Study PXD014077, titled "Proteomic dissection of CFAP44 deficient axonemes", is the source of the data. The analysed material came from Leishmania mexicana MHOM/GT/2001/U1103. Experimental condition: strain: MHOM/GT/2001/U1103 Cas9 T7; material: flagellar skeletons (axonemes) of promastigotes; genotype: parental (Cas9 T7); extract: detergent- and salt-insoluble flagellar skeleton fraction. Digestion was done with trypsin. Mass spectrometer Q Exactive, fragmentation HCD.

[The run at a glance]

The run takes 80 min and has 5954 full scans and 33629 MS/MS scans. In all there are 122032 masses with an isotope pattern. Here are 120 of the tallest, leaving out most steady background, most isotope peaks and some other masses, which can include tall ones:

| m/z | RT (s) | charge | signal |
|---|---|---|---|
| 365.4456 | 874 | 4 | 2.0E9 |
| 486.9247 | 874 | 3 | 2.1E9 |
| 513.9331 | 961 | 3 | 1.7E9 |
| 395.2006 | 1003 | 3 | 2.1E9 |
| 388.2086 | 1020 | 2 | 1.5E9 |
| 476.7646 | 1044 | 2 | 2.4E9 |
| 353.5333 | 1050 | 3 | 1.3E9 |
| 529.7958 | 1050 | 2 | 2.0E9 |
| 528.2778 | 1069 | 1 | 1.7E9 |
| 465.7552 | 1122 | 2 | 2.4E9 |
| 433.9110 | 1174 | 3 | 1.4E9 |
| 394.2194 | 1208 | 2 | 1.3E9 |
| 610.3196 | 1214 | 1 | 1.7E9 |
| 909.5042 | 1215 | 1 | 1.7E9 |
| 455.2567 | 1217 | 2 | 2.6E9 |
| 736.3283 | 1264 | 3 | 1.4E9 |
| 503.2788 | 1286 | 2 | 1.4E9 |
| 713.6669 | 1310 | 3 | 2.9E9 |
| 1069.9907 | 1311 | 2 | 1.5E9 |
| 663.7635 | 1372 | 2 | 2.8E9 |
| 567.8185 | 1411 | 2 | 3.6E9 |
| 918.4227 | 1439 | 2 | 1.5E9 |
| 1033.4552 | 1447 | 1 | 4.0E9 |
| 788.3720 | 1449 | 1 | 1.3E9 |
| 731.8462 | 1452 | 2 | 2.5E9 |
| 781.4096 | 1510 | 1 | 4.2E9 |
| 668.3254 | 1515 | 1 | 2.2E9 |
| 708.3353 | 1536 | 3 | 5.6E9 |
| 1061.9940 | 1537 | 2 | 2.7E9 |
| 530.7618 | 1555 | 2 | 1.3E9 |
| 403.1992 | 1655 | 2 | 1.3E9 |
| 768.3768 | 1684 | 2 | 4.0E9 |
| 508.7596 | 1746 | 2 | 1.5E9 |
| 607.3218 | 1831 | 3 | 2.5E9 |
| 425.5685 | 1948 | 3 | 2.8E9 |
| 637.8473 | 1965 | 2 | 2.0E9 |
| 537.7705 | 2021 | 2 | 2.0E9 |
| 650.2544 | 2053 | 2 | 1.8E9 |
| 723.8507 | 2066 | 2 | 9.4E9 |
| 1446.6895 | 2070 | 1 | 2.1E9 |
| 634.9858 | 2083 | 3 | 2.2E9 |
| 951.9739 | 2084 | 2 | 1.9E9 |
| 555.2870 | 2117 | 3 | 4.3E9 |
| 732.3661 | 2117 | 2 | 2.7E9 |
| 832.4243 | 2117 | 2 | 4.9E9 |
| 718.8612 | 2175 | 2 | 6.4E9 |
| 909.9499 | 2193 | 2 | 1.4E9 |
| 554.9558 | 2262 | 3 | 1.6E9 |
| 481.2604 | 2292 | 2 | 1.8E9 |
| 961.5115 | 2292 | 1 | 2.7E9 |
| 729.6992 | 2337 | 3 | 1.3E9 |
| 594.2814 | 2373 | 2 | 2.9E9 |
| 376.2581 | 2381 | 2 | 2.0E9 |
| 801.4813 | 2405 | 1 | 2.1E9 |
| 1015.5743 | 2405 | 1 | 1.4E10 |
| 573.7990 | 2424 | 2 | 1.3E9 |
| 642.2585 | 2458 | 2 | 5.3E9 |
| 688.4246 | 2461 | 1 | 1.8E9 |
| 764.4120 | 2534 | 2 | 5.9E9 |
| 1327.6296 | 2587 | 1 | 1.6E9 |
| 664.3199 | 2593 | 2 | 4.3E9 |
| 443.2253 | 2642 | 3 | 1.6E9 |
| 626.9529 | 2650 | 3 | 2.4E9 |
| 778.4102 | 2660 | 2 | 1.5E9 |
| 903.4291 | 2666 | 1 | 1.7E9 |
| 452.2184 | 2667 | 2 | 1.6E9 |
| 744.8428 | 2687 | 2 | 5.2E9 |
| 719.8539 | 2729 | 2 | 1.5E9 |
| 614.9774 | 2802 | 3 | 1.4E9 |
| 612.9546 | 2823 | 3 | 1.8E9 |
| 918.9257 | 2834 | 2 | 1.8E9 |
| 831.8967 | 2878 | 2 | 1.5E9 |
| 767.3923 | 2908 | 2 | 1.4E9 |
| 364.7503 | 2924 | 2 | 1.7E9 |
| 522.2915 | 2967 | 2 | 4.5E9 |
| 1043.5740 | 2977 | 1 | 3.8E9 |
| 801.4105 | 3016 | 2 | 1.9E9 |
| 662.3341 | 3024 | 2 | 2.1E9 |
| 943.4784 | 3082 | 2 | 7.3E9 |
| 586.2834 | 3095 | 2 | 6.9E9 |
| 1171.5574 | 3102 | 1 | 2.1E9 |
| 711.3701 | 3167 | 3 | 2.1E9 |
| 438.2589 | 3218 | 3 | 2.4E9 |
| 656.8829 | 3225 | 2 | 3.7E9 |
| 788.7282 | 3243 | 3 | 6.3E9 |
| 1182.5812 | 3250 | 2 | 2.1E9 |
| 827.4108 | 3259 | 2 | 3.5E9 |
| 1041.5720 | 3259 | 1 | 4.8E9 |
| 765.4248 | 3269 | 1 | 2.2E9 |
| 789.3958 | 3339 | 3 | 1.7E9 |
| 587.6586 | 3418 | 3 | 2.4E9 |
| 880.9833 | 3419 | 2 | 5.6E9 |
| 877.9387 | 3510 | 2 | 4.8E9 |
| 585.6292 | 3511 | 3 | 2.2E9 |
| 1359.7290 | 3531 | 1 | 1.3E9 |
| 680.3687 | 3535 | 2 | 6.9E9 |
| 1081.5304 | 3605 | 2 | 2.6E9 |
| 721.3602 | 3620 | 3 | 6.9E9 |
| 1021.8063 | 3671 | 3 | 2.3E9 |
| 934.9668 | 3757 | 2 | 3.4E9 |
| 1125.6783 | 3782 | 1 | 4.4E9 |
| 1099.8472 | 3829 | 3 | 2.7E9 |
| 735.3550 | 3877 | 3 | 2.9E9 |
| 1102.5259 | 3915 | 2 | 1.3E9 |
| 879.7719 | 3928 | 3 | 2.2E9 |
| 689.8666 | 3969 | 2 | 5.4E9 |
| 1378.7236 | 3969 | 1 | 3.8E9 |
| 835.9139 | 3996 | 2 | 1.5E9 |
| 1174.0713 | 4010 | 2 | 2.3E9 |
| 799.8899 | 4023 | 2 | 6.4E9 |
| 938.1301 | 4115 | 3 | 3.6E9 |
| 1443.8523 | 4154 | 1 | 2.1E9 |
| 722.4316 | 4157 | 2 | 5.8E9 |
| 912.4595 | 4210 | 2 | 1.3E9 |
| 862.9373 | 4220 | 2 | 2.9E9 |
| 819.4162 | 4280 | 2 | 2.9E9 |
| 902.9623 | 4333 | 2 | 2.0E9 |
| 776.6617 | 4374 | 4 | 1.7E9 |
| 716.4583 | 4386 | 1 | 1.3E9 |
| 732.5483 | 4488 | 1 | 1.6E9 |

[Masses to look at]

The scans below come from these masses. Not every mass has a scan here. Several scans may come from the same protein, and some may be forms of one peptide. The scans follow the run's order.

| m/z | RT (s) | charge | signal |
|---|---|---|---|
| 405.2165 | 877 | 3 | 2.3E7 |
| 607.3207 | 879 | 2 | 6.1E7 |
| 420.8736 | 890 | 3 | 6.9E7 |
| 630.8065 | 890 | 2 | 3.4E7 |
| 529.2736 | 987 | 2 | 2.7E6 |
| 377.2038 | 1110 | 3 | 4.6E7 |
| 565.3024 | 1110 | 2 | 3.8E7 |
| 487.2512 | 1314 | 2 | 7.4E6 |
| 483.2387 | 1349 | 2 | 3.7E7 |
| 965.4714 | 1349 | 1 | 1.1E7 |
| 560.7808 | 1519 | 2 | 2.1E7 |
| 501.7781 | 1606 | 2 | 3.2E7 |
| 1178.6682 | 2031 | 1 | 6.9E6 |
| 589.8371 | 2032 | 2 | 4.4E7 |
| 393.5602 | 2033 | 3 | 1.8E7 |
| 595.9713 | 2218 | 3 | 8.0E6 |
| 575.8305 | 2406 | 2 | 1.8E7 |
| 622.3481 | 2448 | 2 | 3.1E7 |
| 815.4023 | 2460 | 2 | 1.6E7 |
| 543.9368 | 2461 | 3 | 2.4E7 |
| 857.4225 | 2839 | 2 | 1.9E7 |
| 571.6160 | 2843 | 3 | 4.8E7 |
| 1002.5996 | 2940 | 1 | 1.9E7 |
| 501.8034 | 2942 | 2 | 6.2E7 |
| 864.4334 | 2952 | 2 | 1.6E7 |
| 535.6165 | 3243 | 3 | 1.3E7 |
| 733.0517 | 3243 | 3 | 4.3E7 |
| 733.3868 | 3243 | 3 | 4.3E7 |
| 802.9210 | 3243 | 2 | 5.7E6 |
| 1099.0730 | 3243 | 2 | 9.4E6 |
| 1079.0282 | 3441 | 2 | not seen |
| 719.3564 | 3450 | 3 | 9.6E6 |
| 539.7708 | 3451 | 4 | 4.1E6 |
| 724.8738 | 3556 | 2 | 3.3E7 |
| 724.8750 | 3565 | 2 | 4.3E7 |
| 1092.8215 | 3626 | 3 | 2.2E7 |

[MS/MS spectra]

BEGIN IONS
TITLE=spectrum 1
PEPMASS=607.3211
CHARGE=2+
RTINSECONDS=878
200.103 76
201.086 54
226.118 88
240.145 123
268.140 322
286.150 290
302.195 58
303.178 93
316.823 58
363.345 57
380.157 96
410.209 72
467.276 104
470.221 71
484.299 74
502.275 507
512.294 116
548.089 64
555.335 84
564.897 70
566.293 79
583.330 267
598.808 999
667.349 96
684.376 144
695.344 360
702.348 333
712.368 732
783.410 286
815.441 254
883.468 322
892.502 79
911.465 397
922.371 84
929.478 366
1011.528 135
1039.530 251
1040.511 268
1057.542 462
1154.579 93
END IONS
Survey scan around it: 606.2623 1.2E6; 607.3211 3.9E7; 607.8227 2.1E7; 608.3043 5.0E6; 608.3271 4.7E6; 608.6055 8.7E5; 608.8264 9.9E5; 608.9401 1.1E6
Interpretation: RQNIAEAQQR
Estimated probability: 99%
Source protein: Meiosis-specific nuclear structural protein 1 (LMXM_29_3170, E9B191)
Fragment annotation: {"303.178": "y2", "502.275": "y4", "702.348": "y6", "815.441": "y7", "929.478": "y8", "1057.542": "y9", "512.294": "b4", "583.330": "b5", "712.368": "b6", "783.410": "b7", "911.465": "b8", "1039.530": "b9", "286.150": "y2-NH3", "1040.511": "y9-NH3", "268.140": "b2-NH3", "695.344": "b6-NH3", "484.299": "a4", "555.335": "a5", "684.376": "a6", "883.468": "a8", "1011.528": "a9", "598.808": "precursor-NH3++", "200.103": "internal AQ", "201.086": "internal AE"}

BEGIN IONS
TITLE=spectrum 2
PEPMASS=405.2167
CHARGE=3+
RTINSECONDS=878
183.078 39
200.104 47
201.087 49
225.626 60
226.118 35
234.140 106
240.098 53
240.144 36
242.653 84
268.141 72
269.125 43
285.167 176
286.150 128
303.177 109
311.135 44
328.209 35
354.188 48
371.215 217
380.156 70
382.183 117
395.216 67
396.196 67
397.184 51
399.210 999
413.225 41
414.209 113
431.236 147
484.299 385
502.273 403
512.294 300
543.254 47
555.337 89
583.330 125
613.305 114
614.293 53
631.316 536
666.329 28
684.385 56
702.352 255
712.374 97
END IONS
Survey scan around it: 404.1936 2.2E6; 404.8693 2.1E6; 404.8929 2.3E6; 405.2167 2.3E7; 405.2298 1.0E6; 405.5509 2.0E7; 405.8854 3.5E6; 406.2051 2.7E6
Same neutral mass as scan 1, at another charge and at about the same time. Recurring here: scan 1's b4, b5, b6, y2, y4 and y6.
Interpretation: RQNIAEAQQR
Estimated probability: 99%
Source protein: Meiosis-specific nuclear structural protein 1 (LMXM_29_3170, E9B191)
Fragment annotation: {"303.177": "y2", "431.236": "y3", "502.273": "y4", "631.316": "y5", "702.352": "y6", "285.167": "b2", "399.210": "b3", "512.294": "b4", "583.330": "b5", "712.374": "b6", "286.150": "y2-NH3", "413.225": "y3-H2O", "414.209": "y3-NH3", "613.305": "y5-H2O", "614.293": "y5-NH3", "268.141": "b2-NH3", "382.183": "b3-NH3", "371.215": "a3", "484.299": "a4", "555.337": "a5", "183.078": "internal AE-H2O", "200.104": "internal AQ", "201.087": "internal AE"}

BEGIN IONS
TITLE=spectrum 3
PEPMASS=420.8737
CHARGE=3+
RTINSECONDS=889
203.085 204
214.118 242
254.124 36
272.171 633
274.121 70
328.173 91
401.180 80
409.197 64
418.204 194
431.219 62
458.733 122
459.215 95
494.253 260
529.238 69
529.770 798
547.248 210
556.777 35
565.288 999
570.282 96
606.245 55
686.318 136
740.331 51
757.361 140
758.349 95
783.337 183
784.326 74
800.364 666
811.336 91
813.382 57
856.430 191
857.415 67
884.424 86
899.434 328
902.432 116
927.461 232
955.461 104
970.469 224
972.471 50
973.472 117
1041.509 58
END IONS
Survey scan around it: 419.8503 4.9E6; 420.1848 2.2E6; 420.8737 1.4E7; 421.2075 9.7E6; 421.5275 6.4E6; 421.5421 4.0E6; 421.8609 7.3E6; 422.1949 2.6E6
Interpretation: MAAAVNRENER
Estimated probability: 99%
Source protein: Meiosis-specific nuclear structural protein 1 (LMXM_29_3170, E9B191)
Fragment annotation: {"418.204": "y3", "547.248": "y4", "409.197": "y6++", "458.733": "y7++", "494.253": "y8++", "529.770": "y9++", "565.288": "y10++", "203.085": "b2", "274.121": "b3", "401.180": "y3-NH3", "529.238": "y4-H2O", "686.318": "y5-NH3", "800.364": "y6-NH3", "899.434": "y7-NH3", "970.469": "y8-NH3", "1041.509": "y9-NH3", "556.777": "y10-NH3++", "214.118": "internal VN"}

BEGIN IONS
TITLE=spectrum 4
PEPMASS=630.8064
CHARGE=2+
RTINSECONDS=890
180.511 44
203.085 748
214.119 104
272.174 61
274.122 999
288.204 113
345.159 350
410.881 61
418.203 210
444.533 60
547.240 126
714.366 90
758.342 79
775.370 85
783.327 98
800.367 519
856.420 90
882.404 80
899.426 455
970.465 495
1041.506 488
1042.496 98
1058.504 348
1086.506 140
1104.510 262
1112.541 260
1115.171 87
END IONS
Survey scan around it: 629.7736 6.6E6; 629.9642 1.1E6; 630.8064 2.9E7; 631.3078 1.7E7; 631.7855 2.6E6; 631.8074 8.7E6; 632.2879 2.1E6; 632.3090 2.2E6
Same neutral mass as scan 3, in a different charge state and at about the same time. Recurring here: scan 3's b2, b3, y3 and y4.
Interpretation: MAAAVNRENER
Estimated probability: 90%
Source protein: Meiosis-specific nuclear structural protein 1 (LMXM_29_3170, E9B191)
Fragment annotation: {"418.203": "y3", "547.240": "y4", "203.085": "b2", "274.122": "b3", "345.159": "b4", "714.366": "b7", "1086.506": "b10", "800.367": "y6-NH3", "899.426": "y7-NH3", "970.465": "y8-NH3", "1041.506": "y9-NH3", "1112.541": "y10-NH3", "1058.504": "a10", "214.119": "internal VN"}

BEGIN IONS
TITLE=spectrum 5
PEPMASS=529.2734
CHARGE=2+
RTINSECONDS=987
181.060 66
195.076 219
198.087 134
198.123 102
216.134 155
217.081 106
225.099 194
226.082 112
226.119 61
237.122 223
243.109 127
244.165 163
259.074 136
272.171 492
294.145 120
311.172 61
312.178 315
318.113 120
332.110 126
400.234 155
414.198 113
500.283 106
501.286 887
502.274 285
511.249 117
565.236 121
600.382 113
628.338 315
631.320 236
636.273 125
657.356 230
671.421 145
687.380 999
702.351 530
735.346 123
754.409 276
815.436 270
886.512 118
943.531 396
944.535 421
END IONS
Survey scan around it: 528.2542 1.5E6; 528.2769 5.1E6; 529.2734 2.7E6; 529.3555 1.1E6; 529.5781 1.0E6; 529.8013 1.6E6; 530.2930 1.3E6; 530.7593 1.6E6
Against scan 1, the neutral mass is about 156.10 Da lighter. Recurring here: scan 1's y4, y6 and y7.
Interpretation: QNIAEAQQR
Estimated probability: 99%
Source protein: Meiosis-specific nuclear structural protein 1 (LMXM_29_3170, E9B191)
Fragment annotation: {"502.274": "y4", "631.320": "y5", "702.351": "y6", "815.436": "y7", "243.109": "b2", "225.099": "b2-H2O", "226.082": "b2-NH3"}

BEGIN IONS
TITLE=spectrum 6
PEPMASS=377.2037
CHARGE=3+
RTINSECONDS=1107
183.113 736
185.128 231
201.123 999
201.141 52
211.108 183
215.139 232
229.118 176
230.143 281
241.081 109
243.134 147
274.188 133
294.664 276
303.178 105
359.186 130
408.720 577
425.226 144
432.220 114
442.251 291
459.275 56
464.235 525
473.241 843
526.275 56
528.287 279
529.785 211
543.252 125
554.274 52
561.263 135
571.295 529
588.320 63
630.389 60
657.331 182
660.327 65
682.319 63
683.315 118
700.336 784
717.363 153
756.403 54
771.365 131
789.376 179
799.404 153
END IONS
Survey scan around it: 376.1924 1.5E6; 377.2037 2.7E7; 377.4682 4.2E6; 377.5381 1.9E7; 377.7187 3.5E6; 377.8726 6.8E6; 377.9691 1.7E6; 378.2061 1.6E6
Interpretation: ALEVEEQRR
Estimated probability: 99%
Source protein: Meiosis-specific nuclear structural protein 1 (LMXM_29_3170, E9B191)
Fragment annotation: {"459.275": "y3", "230.143": "y3++", "588.320": "y4", "294.664": "y4++", "717.363": "y5", "359.186": "y5++", "408.720": "y6++", "473.241": "y7++", "529.785": "y8++", "185.128": "b2", "442.251": "y3-NH3", "571.295": "y4-NH3", "700.336": "y5-NH3", "799.404": "y6-NH3", "464.235": "y7-H2O++", "201.123": "internal EV-CO", "211.108": "internal EV-H2O", "215.139": "internal LE-CO", "229.118": "internal EV", "243.134": "internal LE", "543.252": "internal EEQR"}

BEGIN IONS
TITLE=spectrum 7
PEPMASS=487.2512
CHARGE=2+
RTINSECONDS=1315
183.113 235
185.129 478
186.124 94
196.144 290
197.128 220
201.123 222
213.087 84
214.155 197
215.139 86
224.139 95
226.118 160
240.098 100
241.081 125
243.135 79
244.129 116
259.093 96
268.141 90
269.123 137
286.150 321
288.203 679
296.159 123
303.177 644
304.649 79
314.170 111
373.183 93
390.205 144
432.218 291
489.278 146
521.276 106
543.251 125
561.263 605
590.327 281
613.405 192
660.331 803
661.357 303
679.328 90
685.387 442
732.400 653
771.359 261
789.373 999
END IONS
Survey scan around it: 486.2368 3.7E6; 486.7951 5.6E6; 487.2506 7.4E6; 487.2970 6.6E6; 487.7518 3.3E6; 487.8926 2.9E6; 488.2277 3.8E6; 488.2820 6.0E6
Compared with scan 6, this peptide measures about 156.10 Da lighter. The peaks in common include scan 6's b2. Moved by the same mass: scan 6's y3 to 303.177 (y2 here), y4 to 432.218 (y3 here), y5 to 561.263 (y4 here).
Interpretation: ALEVEEQR
Estimated probability: 99%
Source protein: Meiosis-specific nuclear structural protein 1 (LMXM_29_3170, E9B191)
Fragment annotation: {"303.177": "y2", "432.218": "y3", "561.263": "y4", "660.331": "y5", "789.373": "y6", "185.129": "b2", "314.170": "b3", "286.150": "y2-NH3", "543.251": "y4-H2O", "771.359": "y6-H2O", "296.159": "b3-H2O", "215.139": "internal LE-CO", "241.081": "internal EE-H2O", "243.135": "internal LE", "259.093": "internal EE"}

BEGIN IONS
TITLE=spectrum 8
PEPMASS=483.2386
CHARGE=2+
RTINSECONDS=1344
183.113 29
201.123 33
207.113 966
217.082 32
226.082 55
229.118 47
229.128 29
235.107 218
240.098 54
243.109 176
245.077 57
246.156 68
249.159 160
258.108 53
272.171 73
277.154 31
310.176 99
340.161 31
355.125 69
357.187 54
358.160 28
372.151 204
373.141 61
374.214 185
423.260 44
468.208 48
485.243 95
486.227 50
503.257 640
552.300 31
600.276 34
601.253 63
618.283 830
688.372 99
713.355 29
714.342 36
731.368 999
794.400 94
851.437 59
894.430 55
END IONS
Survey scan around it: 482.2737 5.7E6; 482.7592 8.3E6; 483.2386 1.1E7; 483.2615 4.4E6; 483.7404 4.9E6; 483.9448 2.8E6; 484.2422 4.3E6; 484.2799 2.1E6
Interpretation: AYLDEQAR
Estimated probability: 99%
Source protein: Meiosis-specific nuclear structural protein 1 (LMXM_29_3170, E9B191)
Fragment annotation: {"246.156": "y2", "374.214": "y3", "503.257": "y4", "618.283": "y5", "731.368": "y6", "894.430": "y7", "235.107": "b2", "229.128": "y2-NH3", "357.187": "y3-NH3", "485.243": "y4-H2O", "486.227": "y4-NH3", "600.276": "y5-H2O", "601.253": "y5-NH3", "713.355": "y6-H2O", "714.342": "y6-NH3", "207.113": "a2", "201.123": "internal LD-CO", "217.082": "internal DE-CO", "229.118": "internal LD", "240.098": "internal EQ-H2O", "245.077": "internal DE", "249.159": "internal YL-CO", "258.108": "internal EQ", "277.154": "internal YL", "358.160": "internal LDE"}

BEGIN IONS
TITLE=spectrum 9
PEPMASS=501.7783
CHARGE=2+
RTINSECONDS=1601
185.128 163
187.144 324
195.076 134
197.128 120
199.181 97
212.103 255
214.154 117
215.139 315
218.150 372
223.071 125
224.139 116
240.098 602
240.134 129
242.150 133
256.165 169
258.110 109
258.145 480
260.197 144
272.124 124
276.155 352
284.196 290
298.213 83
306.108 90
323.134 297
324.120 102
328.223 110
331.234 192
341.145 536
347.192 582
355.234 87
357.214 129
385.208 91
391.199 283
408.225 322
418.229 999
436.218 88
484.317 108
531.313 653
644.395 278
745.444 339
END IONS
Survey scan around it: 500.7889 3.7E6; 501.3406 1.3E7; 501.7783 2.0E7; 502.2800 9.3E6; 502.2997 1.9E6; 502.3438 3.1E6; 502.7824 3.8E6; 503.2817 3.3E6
Interpretation: EQTLIAAEK
Estimated probability: 99%
Source protein: Meiosis-specific nuclear structural protein 1 (LMXM_29_3170, E9B191)
Fragment annotation: {"276.155": "y2", "347.192": "y3", "418.229": "y4", "531.313": "y5", "644.395": "y6", "745.444": "y7", "258.110": "b2", "258.145": "y2-H2O", "240.098": "b2-H2O", "341.145": "b3-H2O", "185.128": "internal IA", "187.144": "internal TL-CO", "197.128": "internal TL-H2O", "215.139": "internal TL", "256.165": "internal IAA", "272.124": "internal AAE", "298.213": "internal LIA", "328.223": "internal TLI", "385.208": "internal IAAE"}

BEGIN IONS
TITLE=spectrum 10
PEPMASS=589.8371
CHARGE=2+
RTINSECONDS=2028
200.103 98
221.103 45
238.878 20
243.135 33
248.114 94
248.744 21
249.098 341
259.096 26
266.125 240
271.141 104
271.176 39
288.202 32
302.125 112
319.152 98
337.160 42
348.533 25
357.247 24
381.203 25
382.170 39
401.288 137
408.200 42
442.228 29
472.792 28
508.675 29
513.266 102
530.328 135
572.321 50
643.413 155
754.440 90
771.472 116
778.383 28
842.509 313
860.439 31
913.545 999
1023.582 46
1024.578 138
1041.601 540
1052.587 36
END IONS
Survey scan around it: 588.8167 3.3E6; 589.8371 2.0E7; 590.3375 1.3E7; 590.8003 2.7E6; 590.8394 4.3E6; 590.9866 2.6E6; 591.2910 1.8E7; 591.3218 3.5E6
Interpretation: HQAAQLEIIR
Estimated probability: 99%
Source protein: Meiosis-specific nuclear structural protein 1 (LMXM_29_3170, E9B191)
Fragment annotation: {"288.202": "y2", "401.288": "y3", "530.328": "y4", "643.413": "y5", "771.472": "y6", "842.509": "y7", "913.545": "y8", "1041.601": "y9", "266.125": "b2", "337.160": "b3", "408.200": "b4", "778.383": "b7", "271.176": "y2-NH3", "754.440": "y6-NH3", "1023.582": "y9-H2O", "1024.578": "y9-NH3", "248.114": "b2-H2O", "249.098": "b2-NH3", "319.152": "b3-H2O", "200.103": "internal QA", "243.135": "internal LE", "271.141": "internal QAA", "442.228": "internal AQLE"}

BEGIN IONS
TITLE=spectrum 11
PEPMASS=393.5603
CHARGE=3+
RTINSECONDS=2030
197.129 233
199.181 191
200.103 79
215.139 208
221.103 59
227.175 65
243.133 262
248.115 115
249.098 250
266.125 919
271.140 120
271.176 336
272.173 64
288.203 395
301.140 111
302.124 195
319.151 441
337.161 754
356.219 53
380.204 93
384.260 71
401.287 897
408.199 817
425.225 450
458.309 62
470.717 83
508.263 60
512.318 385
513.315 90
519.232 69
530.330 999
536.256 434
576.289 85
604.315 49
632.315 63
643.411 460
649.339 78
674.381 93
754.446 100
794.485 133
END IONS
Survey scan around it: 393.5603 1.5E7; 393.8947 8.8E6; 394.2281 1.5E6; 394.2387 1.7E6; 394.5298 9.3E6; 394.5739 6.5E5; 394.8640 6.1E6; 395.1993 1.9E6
The same neutral mass as scan 10, in a different charge state and at about the same time. The peaks in common include that scan's b2, b3, b4, y2, y3, y4 and y5.
Interpretation: HQAAQLEIIR
Estimated probability: 99%
Source protein: Meiosis-specific nuclear structural protein 1 (LMXM_29_3170, E9B191)
Fragment annotation: {"288.203": "y2", "401.287": "y3", "530.330": "y4", "643.411": "y5", "266.125": "b2", "337.161": "b3", "408.199": "b4", "536.256": "b5", "649.339": "b6", "271.176": "y2-NH3", "384.260": "y3-NH3", "512.318": "y4-H2O", "754.446": "y6-NH3", "248.115": "b2-H2O", "249.098": "b2-NH3", "319.151": "b3-H2O", "519.232": "b5-NH3", "632.315": "b6-NH3", "380.204": "a4", "508.263": "a5", "199.181": "internal II-CO", "200.103": "internal QA", "215.139": "internal LE-CO", "227.175": "internal II", "243.133": "internal LE", "271.140": "internal QAA", "356.219": "internal LEI"}

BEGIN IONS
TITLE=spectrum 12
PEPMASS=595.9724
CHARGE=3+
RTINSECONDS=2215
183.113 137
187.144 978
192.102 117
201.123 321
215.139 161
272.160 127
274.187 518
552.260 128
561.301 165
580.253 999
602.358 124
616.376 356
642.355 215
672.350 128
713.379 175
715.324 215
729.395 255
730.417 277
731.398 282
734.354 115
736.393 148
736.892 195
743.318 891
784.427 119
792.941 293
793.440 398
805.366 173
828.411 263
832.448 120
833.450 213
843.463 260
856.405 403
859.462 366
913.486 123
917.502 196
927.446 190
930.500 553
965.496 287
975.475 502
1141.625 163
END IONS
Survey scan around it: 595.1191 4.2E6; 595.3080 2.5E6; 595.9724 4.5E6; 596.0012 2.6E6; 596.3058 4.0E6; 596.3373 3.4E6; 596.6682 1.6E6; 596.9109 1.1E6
Interpretation: RYMEYLAEQDRLAK
Estimated probability: 90%
Source protein: Meiosis-specific nuclear structural protein 1 (LMXM_29_3170, E9B191)
Fragment annotation: {"602.358": "y5", "730.417": "y6", "859.462": "y7", "930.500": "y8", "580.253": "b4", "743.318": "b5", "856.405": "b6", "927.446": "b7", "201.123": "y2-NH3", "913.486": "y8-NH3", "552.260": "a4", "715.324": "a5", "828.411": "a6"}

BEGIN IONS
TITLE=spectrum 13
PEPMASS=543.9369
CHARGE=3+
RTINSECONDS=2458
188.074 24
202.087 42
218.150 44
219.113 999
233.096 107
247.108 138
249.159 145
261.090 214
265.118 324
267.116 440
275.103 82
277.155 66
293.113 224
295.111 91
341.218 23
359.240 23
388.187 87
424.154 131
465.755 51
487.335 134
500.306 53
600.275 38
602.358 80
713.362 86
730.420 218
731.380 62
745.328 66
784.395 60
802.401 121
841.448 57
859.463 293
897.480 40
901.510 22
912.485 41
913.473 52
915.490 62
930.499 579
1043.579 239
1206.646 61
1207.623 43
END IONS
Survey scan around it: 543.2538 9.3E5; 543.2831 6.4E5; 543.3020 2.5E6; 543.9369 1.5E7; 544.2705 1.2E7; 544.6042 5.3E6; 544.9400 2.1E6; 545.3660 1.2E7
Relative to scan 12, the neutral mass is about 156.11 Da lighter. Shared peaks include scan 12's y5, y6, y7 and y8. Moved by the same mass: scan 12's b4 to 424.154 (b3 here).
Interpretation: YMEYLAEQDRLAK
Estimated probability: 99%
Source protein: Meiosis-specific nuclear structural protein 1 (LMXM_29_3170, E9B191)
Fragment annotation: {"218.150": "y2", "487.335": "y4", "602.358": "y5", "730.420": "y6", "859.463": "y7", "930.499": "y8", "465.755": "y8++", "1043.579": "y9", "1206.646": "y10", "295.111": "b2", "424.154": "b3", "841.448": "y7-H2O", "912.485": "y8-H2O", "913.473": "y8-NH3", "267.116": "a2", "233.096": "internal ME-CO", "249.159": "internal YL-CO", "261.090": "internal ME", "265.118": "internal EY-CO", "275.103": "internal EY-H2O", "277.155": "internal YL", "293.113": "internal EY"}

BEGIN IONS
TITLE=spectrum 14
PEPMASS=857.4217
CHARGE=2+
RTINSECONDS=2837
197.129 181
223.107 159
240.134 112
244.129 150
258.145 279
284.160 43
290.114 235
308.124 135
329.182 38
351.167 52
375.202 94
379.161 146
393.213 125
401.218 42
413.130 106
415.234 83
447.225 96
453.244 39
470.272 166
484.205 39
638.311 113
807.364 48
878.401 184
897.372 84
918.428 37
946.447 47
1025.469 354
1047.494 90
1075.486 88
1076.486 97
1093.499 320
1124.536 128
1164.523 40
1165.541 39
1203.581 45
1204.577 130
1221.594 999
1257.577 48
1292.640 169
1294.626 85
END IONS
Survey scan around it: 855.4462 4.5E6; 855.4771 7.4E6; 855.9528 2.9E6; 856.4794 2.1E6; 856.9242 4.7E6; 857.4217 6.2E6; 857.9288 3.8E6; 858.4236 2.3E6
Interpretation: LGSYAPVFAMRDEEK isolated at M+1
Estimated probability: 99%
Source protein: Meiosis-specific nuclear structural protein 1 (LMXM_29_3170, E9B191)
Fragment annotation: {"807.364": "y6", "878.401": "y7", "1025.469": "y8", "1124.536": "y9", "1221.594": "y10", "258.145": "b3", "1203.581": "y10-H2O", "240.134": "b3-H2O", "197.129": "internal PV", "290.114": "internal GSY-H2O", "308.124": "internal GSY", "379.161": "internal GSYA", "415.234": "internal APVF", "1204.577": "y10-H2O M+1"}

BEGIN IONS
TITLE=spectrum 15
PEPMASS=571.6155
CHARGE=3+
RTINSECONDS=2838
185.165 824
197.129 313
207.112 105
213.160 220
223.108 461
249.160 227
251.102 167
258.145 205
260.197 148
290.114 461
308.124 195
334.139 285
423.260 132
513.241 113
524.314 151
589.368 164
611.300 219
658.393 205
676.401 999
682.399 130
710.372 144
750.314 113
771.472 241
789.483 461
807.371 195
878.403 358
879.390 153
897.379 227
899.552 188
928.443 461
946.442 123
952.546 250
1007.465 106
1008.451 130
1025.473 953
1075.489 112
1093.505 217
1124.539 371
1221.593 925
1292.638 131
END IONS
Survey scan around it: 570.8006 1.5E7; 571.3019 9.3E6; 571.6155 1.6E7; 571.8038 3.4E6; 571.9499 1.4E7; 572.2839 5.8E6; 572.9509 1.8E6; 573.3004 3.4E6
Interpretation: LGSYAPVFAMRDEEK
Estimated probability: 99%
Source protein: Meiosis-specific nuclear structural protein 1 (LMXM_29_3170, E9B191)
Fragment annotation: {"807.371": "y6", "878.403": "y7", "1025.473": "y8", "513.241": "y8++", "1124.539": "y9", "1221.593": "y10", "611.300": "y10++", "1292.638": "y11", "258.145": "b3", "1007.465": "y8-H2O", "1008.451": "y8-NH3", "290.114": "internal GSY-H2O", "308.124": "internal GSY"}

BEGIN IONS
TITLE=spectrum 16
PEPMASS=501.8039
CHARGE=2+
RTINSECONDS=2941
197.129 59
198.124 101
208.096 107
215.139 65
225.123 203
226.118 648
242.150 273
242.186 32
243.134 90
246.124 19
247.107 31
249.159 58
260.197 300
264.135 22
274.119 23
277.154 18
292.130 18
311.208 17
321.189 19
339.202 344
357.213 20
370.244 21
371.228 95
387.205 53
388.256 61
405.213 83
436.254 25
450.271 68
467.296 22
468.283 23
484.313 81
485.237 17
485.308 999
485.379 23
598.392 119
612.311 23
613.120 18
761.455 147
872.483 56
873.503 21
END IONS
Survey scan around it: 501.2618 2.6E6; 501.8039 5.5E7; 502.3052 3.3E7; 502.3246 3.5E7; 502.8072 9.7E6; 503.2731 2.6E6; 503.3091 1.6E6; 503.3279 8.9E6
Interpretation: LQYLPQLK
Estimated probability: 99%
Source protein: Meiosis-specific nuclear structural protein 1 (LMXM_29_3170, E9B191)
Fragment annotation: {"260.197": "y2", "388.256": "y3", "485.308": "y4", "598.392": "y5", "761.455": "y6", "242.150": "b2", "405.213": "b3", "242.186": "y2-H2O", "370.244": "y3-H2O", "371.228": "y3-NH3", "467.296": "y4-H2O", "468.283": "y4-NH3", "872.483": "y7-NH3", "225.123": "b2-NH3", "387.205": "b3-H2O", "198.124": "internal PQ-CO", "226.118": "internal PQ", "249.159": "internal YL-CO", "264.135": "internal QY-CO", "277.154": "internal YL", "292.130": "internal QY", "339.202": "internal LPQ"}

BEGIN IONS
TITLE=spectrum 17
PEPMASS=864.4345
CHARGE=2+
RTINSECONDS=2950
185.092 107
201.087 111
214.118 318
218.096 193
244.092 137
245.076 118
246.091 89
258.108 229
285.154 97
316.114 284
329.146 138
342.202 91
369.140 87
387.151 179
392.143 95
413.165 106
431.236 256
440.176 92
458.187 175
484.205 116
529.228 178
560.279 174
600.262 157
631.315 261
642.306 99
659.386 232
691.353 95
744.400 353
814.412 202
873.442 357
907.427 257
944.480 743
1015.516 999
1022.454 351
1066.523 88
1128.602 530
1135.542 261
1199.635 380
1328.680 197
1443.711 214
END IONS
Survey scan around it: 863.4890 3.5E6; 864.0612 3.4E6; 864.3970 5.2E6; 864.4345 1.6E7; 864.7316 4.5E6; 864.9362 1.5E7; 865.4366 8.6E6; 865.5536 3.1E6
Interpretation: AAAADEALAAELAEQQR
Estimated probability: 99%
Source protein: Meiosis-specific nuclear structural protein 1 (LMXM_29_3170, E9B191)
Fragment annotation: {"431.236": "y3", "560.279": "y4", "631.315": "y5", "744.400": "y6", "873.442": "y7", "944.480": "y8", "1015.516": "y9", "1128.602": "y10", "1199.635": "y11", "1328.680": "y12", "1443.711": "y13", "214.118": "b3", "285.154": "b4", "529.228": "b6", "600.262": "b7", "201.087": "internal EA", "245.076": "internal DE", "258.108": "internal EQ", "316.114": "internal ADE", "329.146": "internal AEQ", "387.151": "internal AADE"}

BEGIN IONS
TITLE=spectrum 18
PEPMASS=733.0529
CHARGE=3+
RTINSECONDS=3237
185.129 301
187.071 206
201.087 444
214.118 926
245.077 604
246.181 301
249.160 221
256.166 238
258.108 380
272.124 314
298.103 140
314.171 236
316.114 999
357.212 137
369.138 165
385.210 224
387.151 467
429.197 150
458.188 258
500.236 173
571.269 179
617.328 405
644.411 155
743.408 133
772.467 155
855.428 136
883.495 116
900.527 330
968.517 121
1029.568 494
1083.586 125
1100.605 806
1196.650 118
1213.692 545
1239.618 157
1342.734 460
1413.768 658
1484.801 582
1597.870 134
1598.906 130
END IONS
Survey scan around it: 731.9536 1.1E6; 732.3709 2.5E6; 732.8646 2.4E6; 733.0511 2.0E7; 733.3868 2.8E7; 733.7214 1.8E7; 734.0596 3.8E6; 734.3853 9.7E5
Compared with scan 17, the neutral mass is about 469.28 Da heavier. The peaks in common include scan 17's b3. Shifted by that mass: scan 17's y3 to 900.527 (y7 here), y4 to 1029.568 (y8 here), y5 to 1100.605 (y9 here), y6 to 1213.692 (y10 here), y7 to 1342.734 (y11 here).
Interpretation: AAAADEALAAELAEQQRLEVK
Estimated probability: 99%
Source protein: Meiosis-specific nuclear structural protein 1 (LMXM_29_3170, E9B191)
Fragment annotation: {"246.181": "y2", "644.411": "y5", "772.467": "y6", "900.527": "y7", "1029.568": "y8", "1100.605": "y9", "1213.692": "y10", "1342.734": "y11", "1413.768": "y12", "1484.801": "y13", "1597.870": "y14", "214.118": "b3", "855.428": "b10", "357.212": "y3-H2O", "883.495": "y7-NH3", "1083.586": "y9-NH3", "1196.650": "y10-NH3", "185.129": "internal AL", "187.071": "internal AD", "201.087": "internal EA", "245.077": "internal DE", "256.166": "internal ALA", "258.108": "internal EQ", "272.124": "internal AAE", "298.103": "internal ADE-H2O", "314.171": "internal EAL", "316.114": "internal ADE", "385.210": "internal EALA", "387.151": "internal AADE", "429.197": "internal DEAL"}

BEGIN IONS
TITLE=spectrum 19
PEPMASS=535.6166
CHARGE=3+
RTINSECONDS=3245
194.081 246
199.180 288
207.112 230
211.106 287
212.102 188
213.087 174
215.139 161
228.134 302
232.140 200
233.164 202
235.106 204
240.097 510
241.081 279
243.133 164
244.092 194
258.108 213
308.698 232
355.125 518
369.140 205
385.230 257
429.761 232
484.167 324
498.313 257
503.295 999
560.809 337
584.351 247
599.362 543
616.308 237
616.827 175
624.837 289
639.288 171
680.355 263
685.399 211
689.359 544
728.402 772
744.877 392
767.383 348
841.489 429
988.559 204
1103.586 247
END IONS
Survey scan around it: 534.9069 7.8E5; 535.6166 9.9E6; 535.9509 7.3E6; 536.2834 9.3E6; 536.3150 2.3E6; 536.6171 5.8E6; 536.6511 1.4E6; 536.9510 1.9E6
Interpretation: VQEQDFLETLARR
Estimated probability: 99%
Source protein: Meiosis-specific nuclear structural protein 1 (LMXM_29_3170, E9B191)
Fragment annotation: {"308.698": "y5++", "429.761": "y7++", "503.295": "y8++", "560.809": "y9++", "624.837": "y10++", "689.359": "y11++", "228.134": "b2", "385.230": "y3-NH3", "498.313": "y4-NH3", "599.362": "y5-NH3", "728.402": "y6-NH3", "841.489": "y7-NH3", "988.559": "y8-NH3", "1103.586": "y9-NH3", "680.355": "y11-H2O++", "744.877": "y12-NH3++", "211.106": "b2-NH3", "215.139": "internal TL", "240.097": "internal QE-H2O", "243.133": "internal LE", "244.092": "internal QD", "258.108": "internal QE"}

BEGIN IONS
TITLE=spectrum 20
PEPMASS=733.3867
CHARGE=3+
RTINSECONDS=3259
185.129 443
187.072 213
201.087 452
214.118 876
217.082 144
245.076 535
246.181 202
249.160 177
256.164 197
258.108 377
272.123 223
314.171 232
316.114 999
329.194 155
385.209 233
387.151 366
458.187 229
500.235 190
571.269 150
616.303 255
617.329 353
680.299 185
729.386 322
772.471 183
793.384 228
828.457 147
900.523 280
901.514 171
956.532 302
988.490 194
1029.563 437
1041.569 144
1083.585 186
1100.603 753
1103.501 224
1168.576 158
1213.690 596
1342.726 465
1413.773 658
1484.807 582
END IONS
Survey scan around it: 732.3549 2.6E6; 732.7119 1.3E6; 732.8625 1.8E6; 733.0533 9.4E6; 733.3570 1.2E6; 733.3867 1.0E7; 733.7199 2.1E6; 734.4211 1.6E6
Interpretation: AAAADEALAAELAEQQRLEVK isolated at M+1
Estimated probability: 99%
Source protein: Meiosis-specific nuclear structural protein 1 (LMXM_29_3170, E9B191)
Fragment annotation: {"246.181": "y2", "772.471": "y6", "900.523": "y7", "1029.563": "y8", "1100.603": "y9", "1213.690": "y10", "1342.726": "y11", "1413.773": "y12", "1484.807": "y13", "214.118": "b3", "1168.576": "b13", "1083.585": "y9-NH3", "185.129": "internal AL", "187.072": "internal AD", "201.087": "internal EA", "217.082": "internal DE-CO", "245.076": "internal DE", "256.164": "internal ALA", "258.108": "internal EQ", "272.123": "internal AAE", "314.171": "internal EAL", "316.114": "internal ADE", "385.209": "internal EALA", "387.151": "internal AADE"}

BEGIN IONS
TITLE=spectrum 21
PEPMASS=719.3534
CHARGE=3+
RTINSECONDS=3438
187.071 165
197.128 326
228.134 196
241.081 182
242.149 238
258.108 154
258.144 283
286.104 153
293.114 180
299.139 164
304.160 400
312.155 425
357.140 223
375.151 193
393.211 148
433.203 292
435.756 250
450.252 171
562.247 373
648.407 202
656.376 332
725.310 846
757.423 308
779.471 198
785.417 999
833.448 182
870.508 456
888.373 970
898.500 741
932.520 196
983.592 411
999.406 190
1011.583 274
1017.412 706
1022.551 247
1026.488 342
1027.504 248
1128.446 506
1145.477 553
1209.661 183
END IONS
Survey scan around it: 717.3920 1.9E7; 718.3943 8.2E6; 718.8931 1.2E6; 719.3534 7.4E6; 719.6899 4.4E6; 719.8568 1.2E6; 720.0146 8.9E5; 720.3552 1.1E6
Interpretation: KRELEELLQEYYEEER
Estimated probability: 99%
Source protein: Meiosis-specific nuclear structural protein 1 (LMXM_29_3170, E9B191)
Fragment annotation: {"304.160": "y2", "433.203": "y3", "562.247": "y4", "725.310": "y5", "888.373": "y6", "1017.412": "y7", "1145.477": "y8", "656.376": "b5", "785.417": "b6", "393.211": "b6++", "898.500": "b7", "1011.583": "b8", "999.406": "y7-H2O", "1128.446": "y8-NH3", "757.423": "a6", "870.508": "a7", "983.592": "a8", "242.149": "internal LQ", "258.108": "internal QE", "293.114": "internal EY"}

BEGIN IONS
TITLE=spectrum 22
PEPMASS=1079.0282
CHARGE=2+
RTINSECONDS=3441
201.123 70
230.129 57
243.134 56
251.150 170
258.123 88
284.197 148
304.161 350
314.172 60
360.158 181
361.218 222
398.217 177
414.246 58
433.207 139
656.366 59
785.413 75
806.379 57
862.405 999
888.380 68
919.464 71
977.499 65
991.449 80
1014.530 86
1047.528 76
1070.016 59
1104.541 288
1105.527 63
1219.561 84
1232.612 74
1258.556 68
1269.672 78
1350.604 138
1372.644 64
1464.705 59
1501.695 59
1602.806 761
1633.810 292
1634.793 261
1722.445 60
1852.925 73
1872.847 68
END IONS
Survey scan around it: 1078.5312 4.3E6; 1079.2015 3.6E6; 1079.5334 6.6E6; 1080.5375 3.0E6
Interpretation: KRELEELLQEYYEEER isolated at M+1
Estimated probability: 65%
Other possibilities: KRELEELLQ(deam)EYYEEER, 25%
Deamidation and a 13C precursor both add about 1 Da.
Source protein: Meiosis-specific nuclear structural protein 1 (LMXM_29_3170, E9B191)
Fragment annotation for the leading candidate: {"304.161": "y2", "433.207": "y3", "888.380": "y6", "1258.556": "y9", "414.246": "b3", "656.366": "b5", "785.413": "b6", "1852.925": "b14", "1070.016": "precursor-NH3++"}

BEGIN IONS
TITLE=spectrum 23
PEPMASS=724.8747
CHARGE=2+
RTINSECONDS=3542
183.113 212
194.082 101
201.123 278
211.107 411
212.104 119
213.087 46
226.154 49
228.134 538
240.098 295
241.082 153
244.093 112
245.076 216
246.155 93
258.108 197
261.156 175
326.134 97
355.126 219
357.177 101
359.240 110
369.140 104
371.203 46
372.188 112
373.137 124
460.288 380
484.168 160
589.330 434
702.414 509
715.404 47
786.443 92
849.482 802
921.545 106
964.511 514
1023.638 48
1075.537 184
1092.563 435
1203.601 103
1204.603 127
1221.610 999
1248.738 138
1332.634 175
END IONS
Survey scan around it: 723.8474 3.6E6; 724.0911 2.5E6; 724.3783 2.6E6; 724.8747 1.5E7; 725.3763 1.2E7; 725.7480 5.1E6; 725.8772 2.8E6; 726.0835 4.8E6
Interpretation: VQEQDFLETLAR
Estimated probability: 99%
Source protein: Meiosis-specific nuclear structural protein 1 (LMXM_29_3170, E9B191)
Fragment annotation: {"246.155": "y2", "359.240": "y3", "460.288": "y4", "589.330": "y5", "702.414": "y6", "849.482": "y7", "964.511": "y8", "1092.563": "y9", "1221.610": "y10", "228.134": "b2", "357.177": "b3", "1075.537": "y9-NH3", "1332.634": "y11-NH3", "211.107": "b2-NH3", "240.098": "internal QE-H2O", "244.093": "internal QD", "258.108": "internal QE", "355.126": "internal EQD-H2O", "373.137": "internal EQD"}

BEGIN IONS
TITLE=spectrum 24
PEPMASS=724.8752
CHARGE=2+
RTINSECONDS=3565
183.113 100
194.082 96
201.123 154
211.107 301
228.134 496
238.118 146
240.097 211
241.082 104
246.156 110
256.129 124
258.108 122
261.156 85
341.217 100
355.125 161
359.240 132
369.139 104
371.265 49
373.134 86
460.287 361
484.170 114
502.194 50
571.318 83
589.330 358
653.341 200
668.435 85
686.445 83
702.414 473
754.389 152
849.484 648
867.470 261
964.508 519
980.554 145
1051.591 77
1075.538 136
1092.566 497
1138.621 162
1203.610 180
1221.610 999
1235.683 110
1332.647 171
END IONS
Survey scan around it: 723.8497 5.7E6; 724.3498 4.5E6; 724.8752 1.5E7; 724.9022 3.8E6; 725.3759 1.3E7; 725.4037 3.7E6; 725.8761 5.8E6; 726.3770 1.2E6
The same precursor as scan 23 and at about the same time. Recurring here: scan 23's y3, y4, y5, y6, y7, y8, y9 and y10.
Interpretation: VQEQDFLETLAR
Estimated probability: 99%
Source protein: Meiosis-specific nuclear structural protein 1 (LMXM_29_3170, E9B191)
Fragment annotation: {"246.156": "y2", "359.240": "y3", "460.287": "y4", "589.330": "y5", "702.414": "y6", "849.484": "y7", "964.508": "y8", "1092.566": "y9", "1221.610": "y10", "228.134": "b2", "571.318": "y5-H2O", "1075.538": "y9-NH3", "1332.647": "y11-NH3", "211.107": "b2-NH3", "240.097": "internal QE-H2O", "258.108": "internal QE", "355.125": "internal EQD-H2O", "373.134": "internal EQD"}

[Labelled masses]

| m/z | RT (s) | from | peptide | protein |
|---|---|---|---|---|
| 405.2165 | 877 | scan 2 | RQNIAEAQQR | Meiosis-specific nuclear structural protein 1 (E9B191) |
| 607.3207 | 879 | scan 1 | RQNIAEAQQR | Meiosis-specific nuclear structural protein 1 (E9B191) |
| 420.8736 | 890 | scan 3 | MAAAVNRENER | Meiosis-specific nuclear structural protein 1 (E9B191) |
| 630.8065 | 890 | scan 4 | MAAAVNRENER | Meiosis-specific nuclear structural protein 1 (E9B191) |
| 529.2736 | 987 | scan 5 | QNIAEAQQR | Meiosis-specific nuclear structural protein 1 (E9B191) |
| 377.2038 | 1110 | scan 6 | ALEVEEQRR | Meiosis-specific nuclear structural protein 1 (E9B191) |
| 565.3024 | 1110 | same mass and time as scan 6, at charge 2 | ALEVEEQRR | Meiosis-specific nuclear structural protein 1 (E9B191) |
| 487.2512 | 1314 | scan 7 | ALEVEEQR | Meiosis-specific nuclear structural protein 1 (E9B191) |
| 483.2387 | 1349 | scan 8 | AYLDEQAR | Meiosis-specific nuclear structural protein 1 (E9B191) |
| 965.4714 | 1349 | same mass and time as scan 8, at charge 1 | AYLDEQAR | Meiosis-specific nuclear structural protein 1 (E9B191) |
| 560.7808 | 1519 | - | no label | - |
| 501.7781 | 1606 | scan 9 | EQTLIAAEK | Meiosis-specific nuclear structural protein 1 (E9B191) |
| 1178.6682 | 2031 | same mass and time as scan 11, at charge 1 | HQAAQLEIIR | Meiosis-specific nuclear structural protein 1 (E9B191) |
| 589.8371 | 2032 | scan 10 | HQAAQLEIIR | Meiosis-specific nuclear structural protein 1 (E9B191) |
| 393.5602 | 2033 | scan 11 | HQAAQLEIIR | Meiosis-specific nuclear structural protein 1 (E9B191) |
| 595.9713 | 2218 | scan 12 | RYMEYLAEQDRLAK | Meiosis-specific nuclear structural protein 1 (E9B191) |
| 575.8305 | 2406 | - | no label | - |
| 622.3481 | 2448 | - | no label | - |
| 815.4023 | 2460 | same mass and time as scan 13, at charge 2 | YMEYLAEQDRLAK | Meiosis-specific nuclear structural protein 1 (E9B191) |
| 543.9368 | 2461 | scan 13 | YMEYLAEQDRLAK | Meiosis-specific nuclear structural protein 1 (E9B191) |
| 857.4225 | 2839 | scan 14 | LGSYAPVFAMRDEEK isolated at M+1 | Meiosis-specific nuclear structural protein 1 (E9B191) |
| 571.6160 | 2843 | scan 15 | LGSYAPVFAMRDEEK | Meiosis-specific nuclear structural protein 1 (E9B191) |
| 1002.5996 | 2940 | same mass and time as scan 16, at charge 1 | LQYLPQLK | Meiosis-specific nuclear structural protein 1 (E9B191) |
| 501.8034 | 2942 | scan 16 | LQYLPQLK | Meiosis-specific nuclear structural protein 1 (E9B191) |
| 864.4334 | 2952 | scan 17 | AAAADEALAAELAEQQR | Meiosis-specific nuclear structural protein 1 (E9B191) |
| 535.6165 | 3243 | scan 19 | VQEQDFLETLARR | Meiosis-specific nuclear structural protein 1 (E9B191) |
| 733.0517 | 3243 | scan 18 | AAAADEALAAELAEQQRLEVK | Meiosis-specific nuclear structural protein 1 (E9B191) |
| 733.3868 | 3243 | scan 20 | AAAADEALAAELAEQQRLEVK isolated at M+1 | Meiosis-specific nuclear structural protein 1 (E9B191) |
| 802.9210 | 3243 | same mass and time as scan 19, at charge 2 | VQEQDFLETLARR | Meiosis-specific nuclear structural protein 1 (E9B191) |
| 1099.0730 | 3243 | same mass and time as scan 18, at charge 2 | AAAADEALAAELAEQQRLEVK | Meiosis-specific nuclear structural protein 1 (E9B191) |
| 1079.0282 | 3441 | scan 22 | KRELEELLQEYYEEER isolated at M+1 (uncertain) | Meiosis-specific nuclear structural protein 1 (E9B191) |
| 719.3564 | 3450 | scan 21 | KRELEELLQEYYEEER | Meiosis-specific nuclear structural protein 1 (E9B191) |
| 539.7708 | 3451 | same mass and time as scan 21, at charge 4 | KRELEELLQEYYEEER | Meiosis-specific nuclear structural protein 1 (E9B191) |
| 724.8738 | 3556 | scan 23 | VQEQDFLETLAR | Meiosis-specific nuclear structural protein 1 (E9B191) |
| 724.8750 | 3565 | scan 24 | VQEQDFLETLAR | Meiosis-specific nuclear structural protein 1 (E9B191) |
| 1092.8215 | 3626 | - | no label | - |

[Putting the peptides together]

- Scans 1, 2, 3, 4, 5, 6, 7, 8, 9, 10, 11, 12, 13, 14, 15, 16, 17, 18, 19, 20, 21, 22, 23 and 24: 17 peptides of Meiosis-specific nuclear structural protein 1 (LMXM_29_3170, E9B191). These scans cover residues 8-28, 70-91, 108-117, 144-156, 193-200, 234-249, 253-261, 267-277, 323-332 and 380-402 of its 411 residues.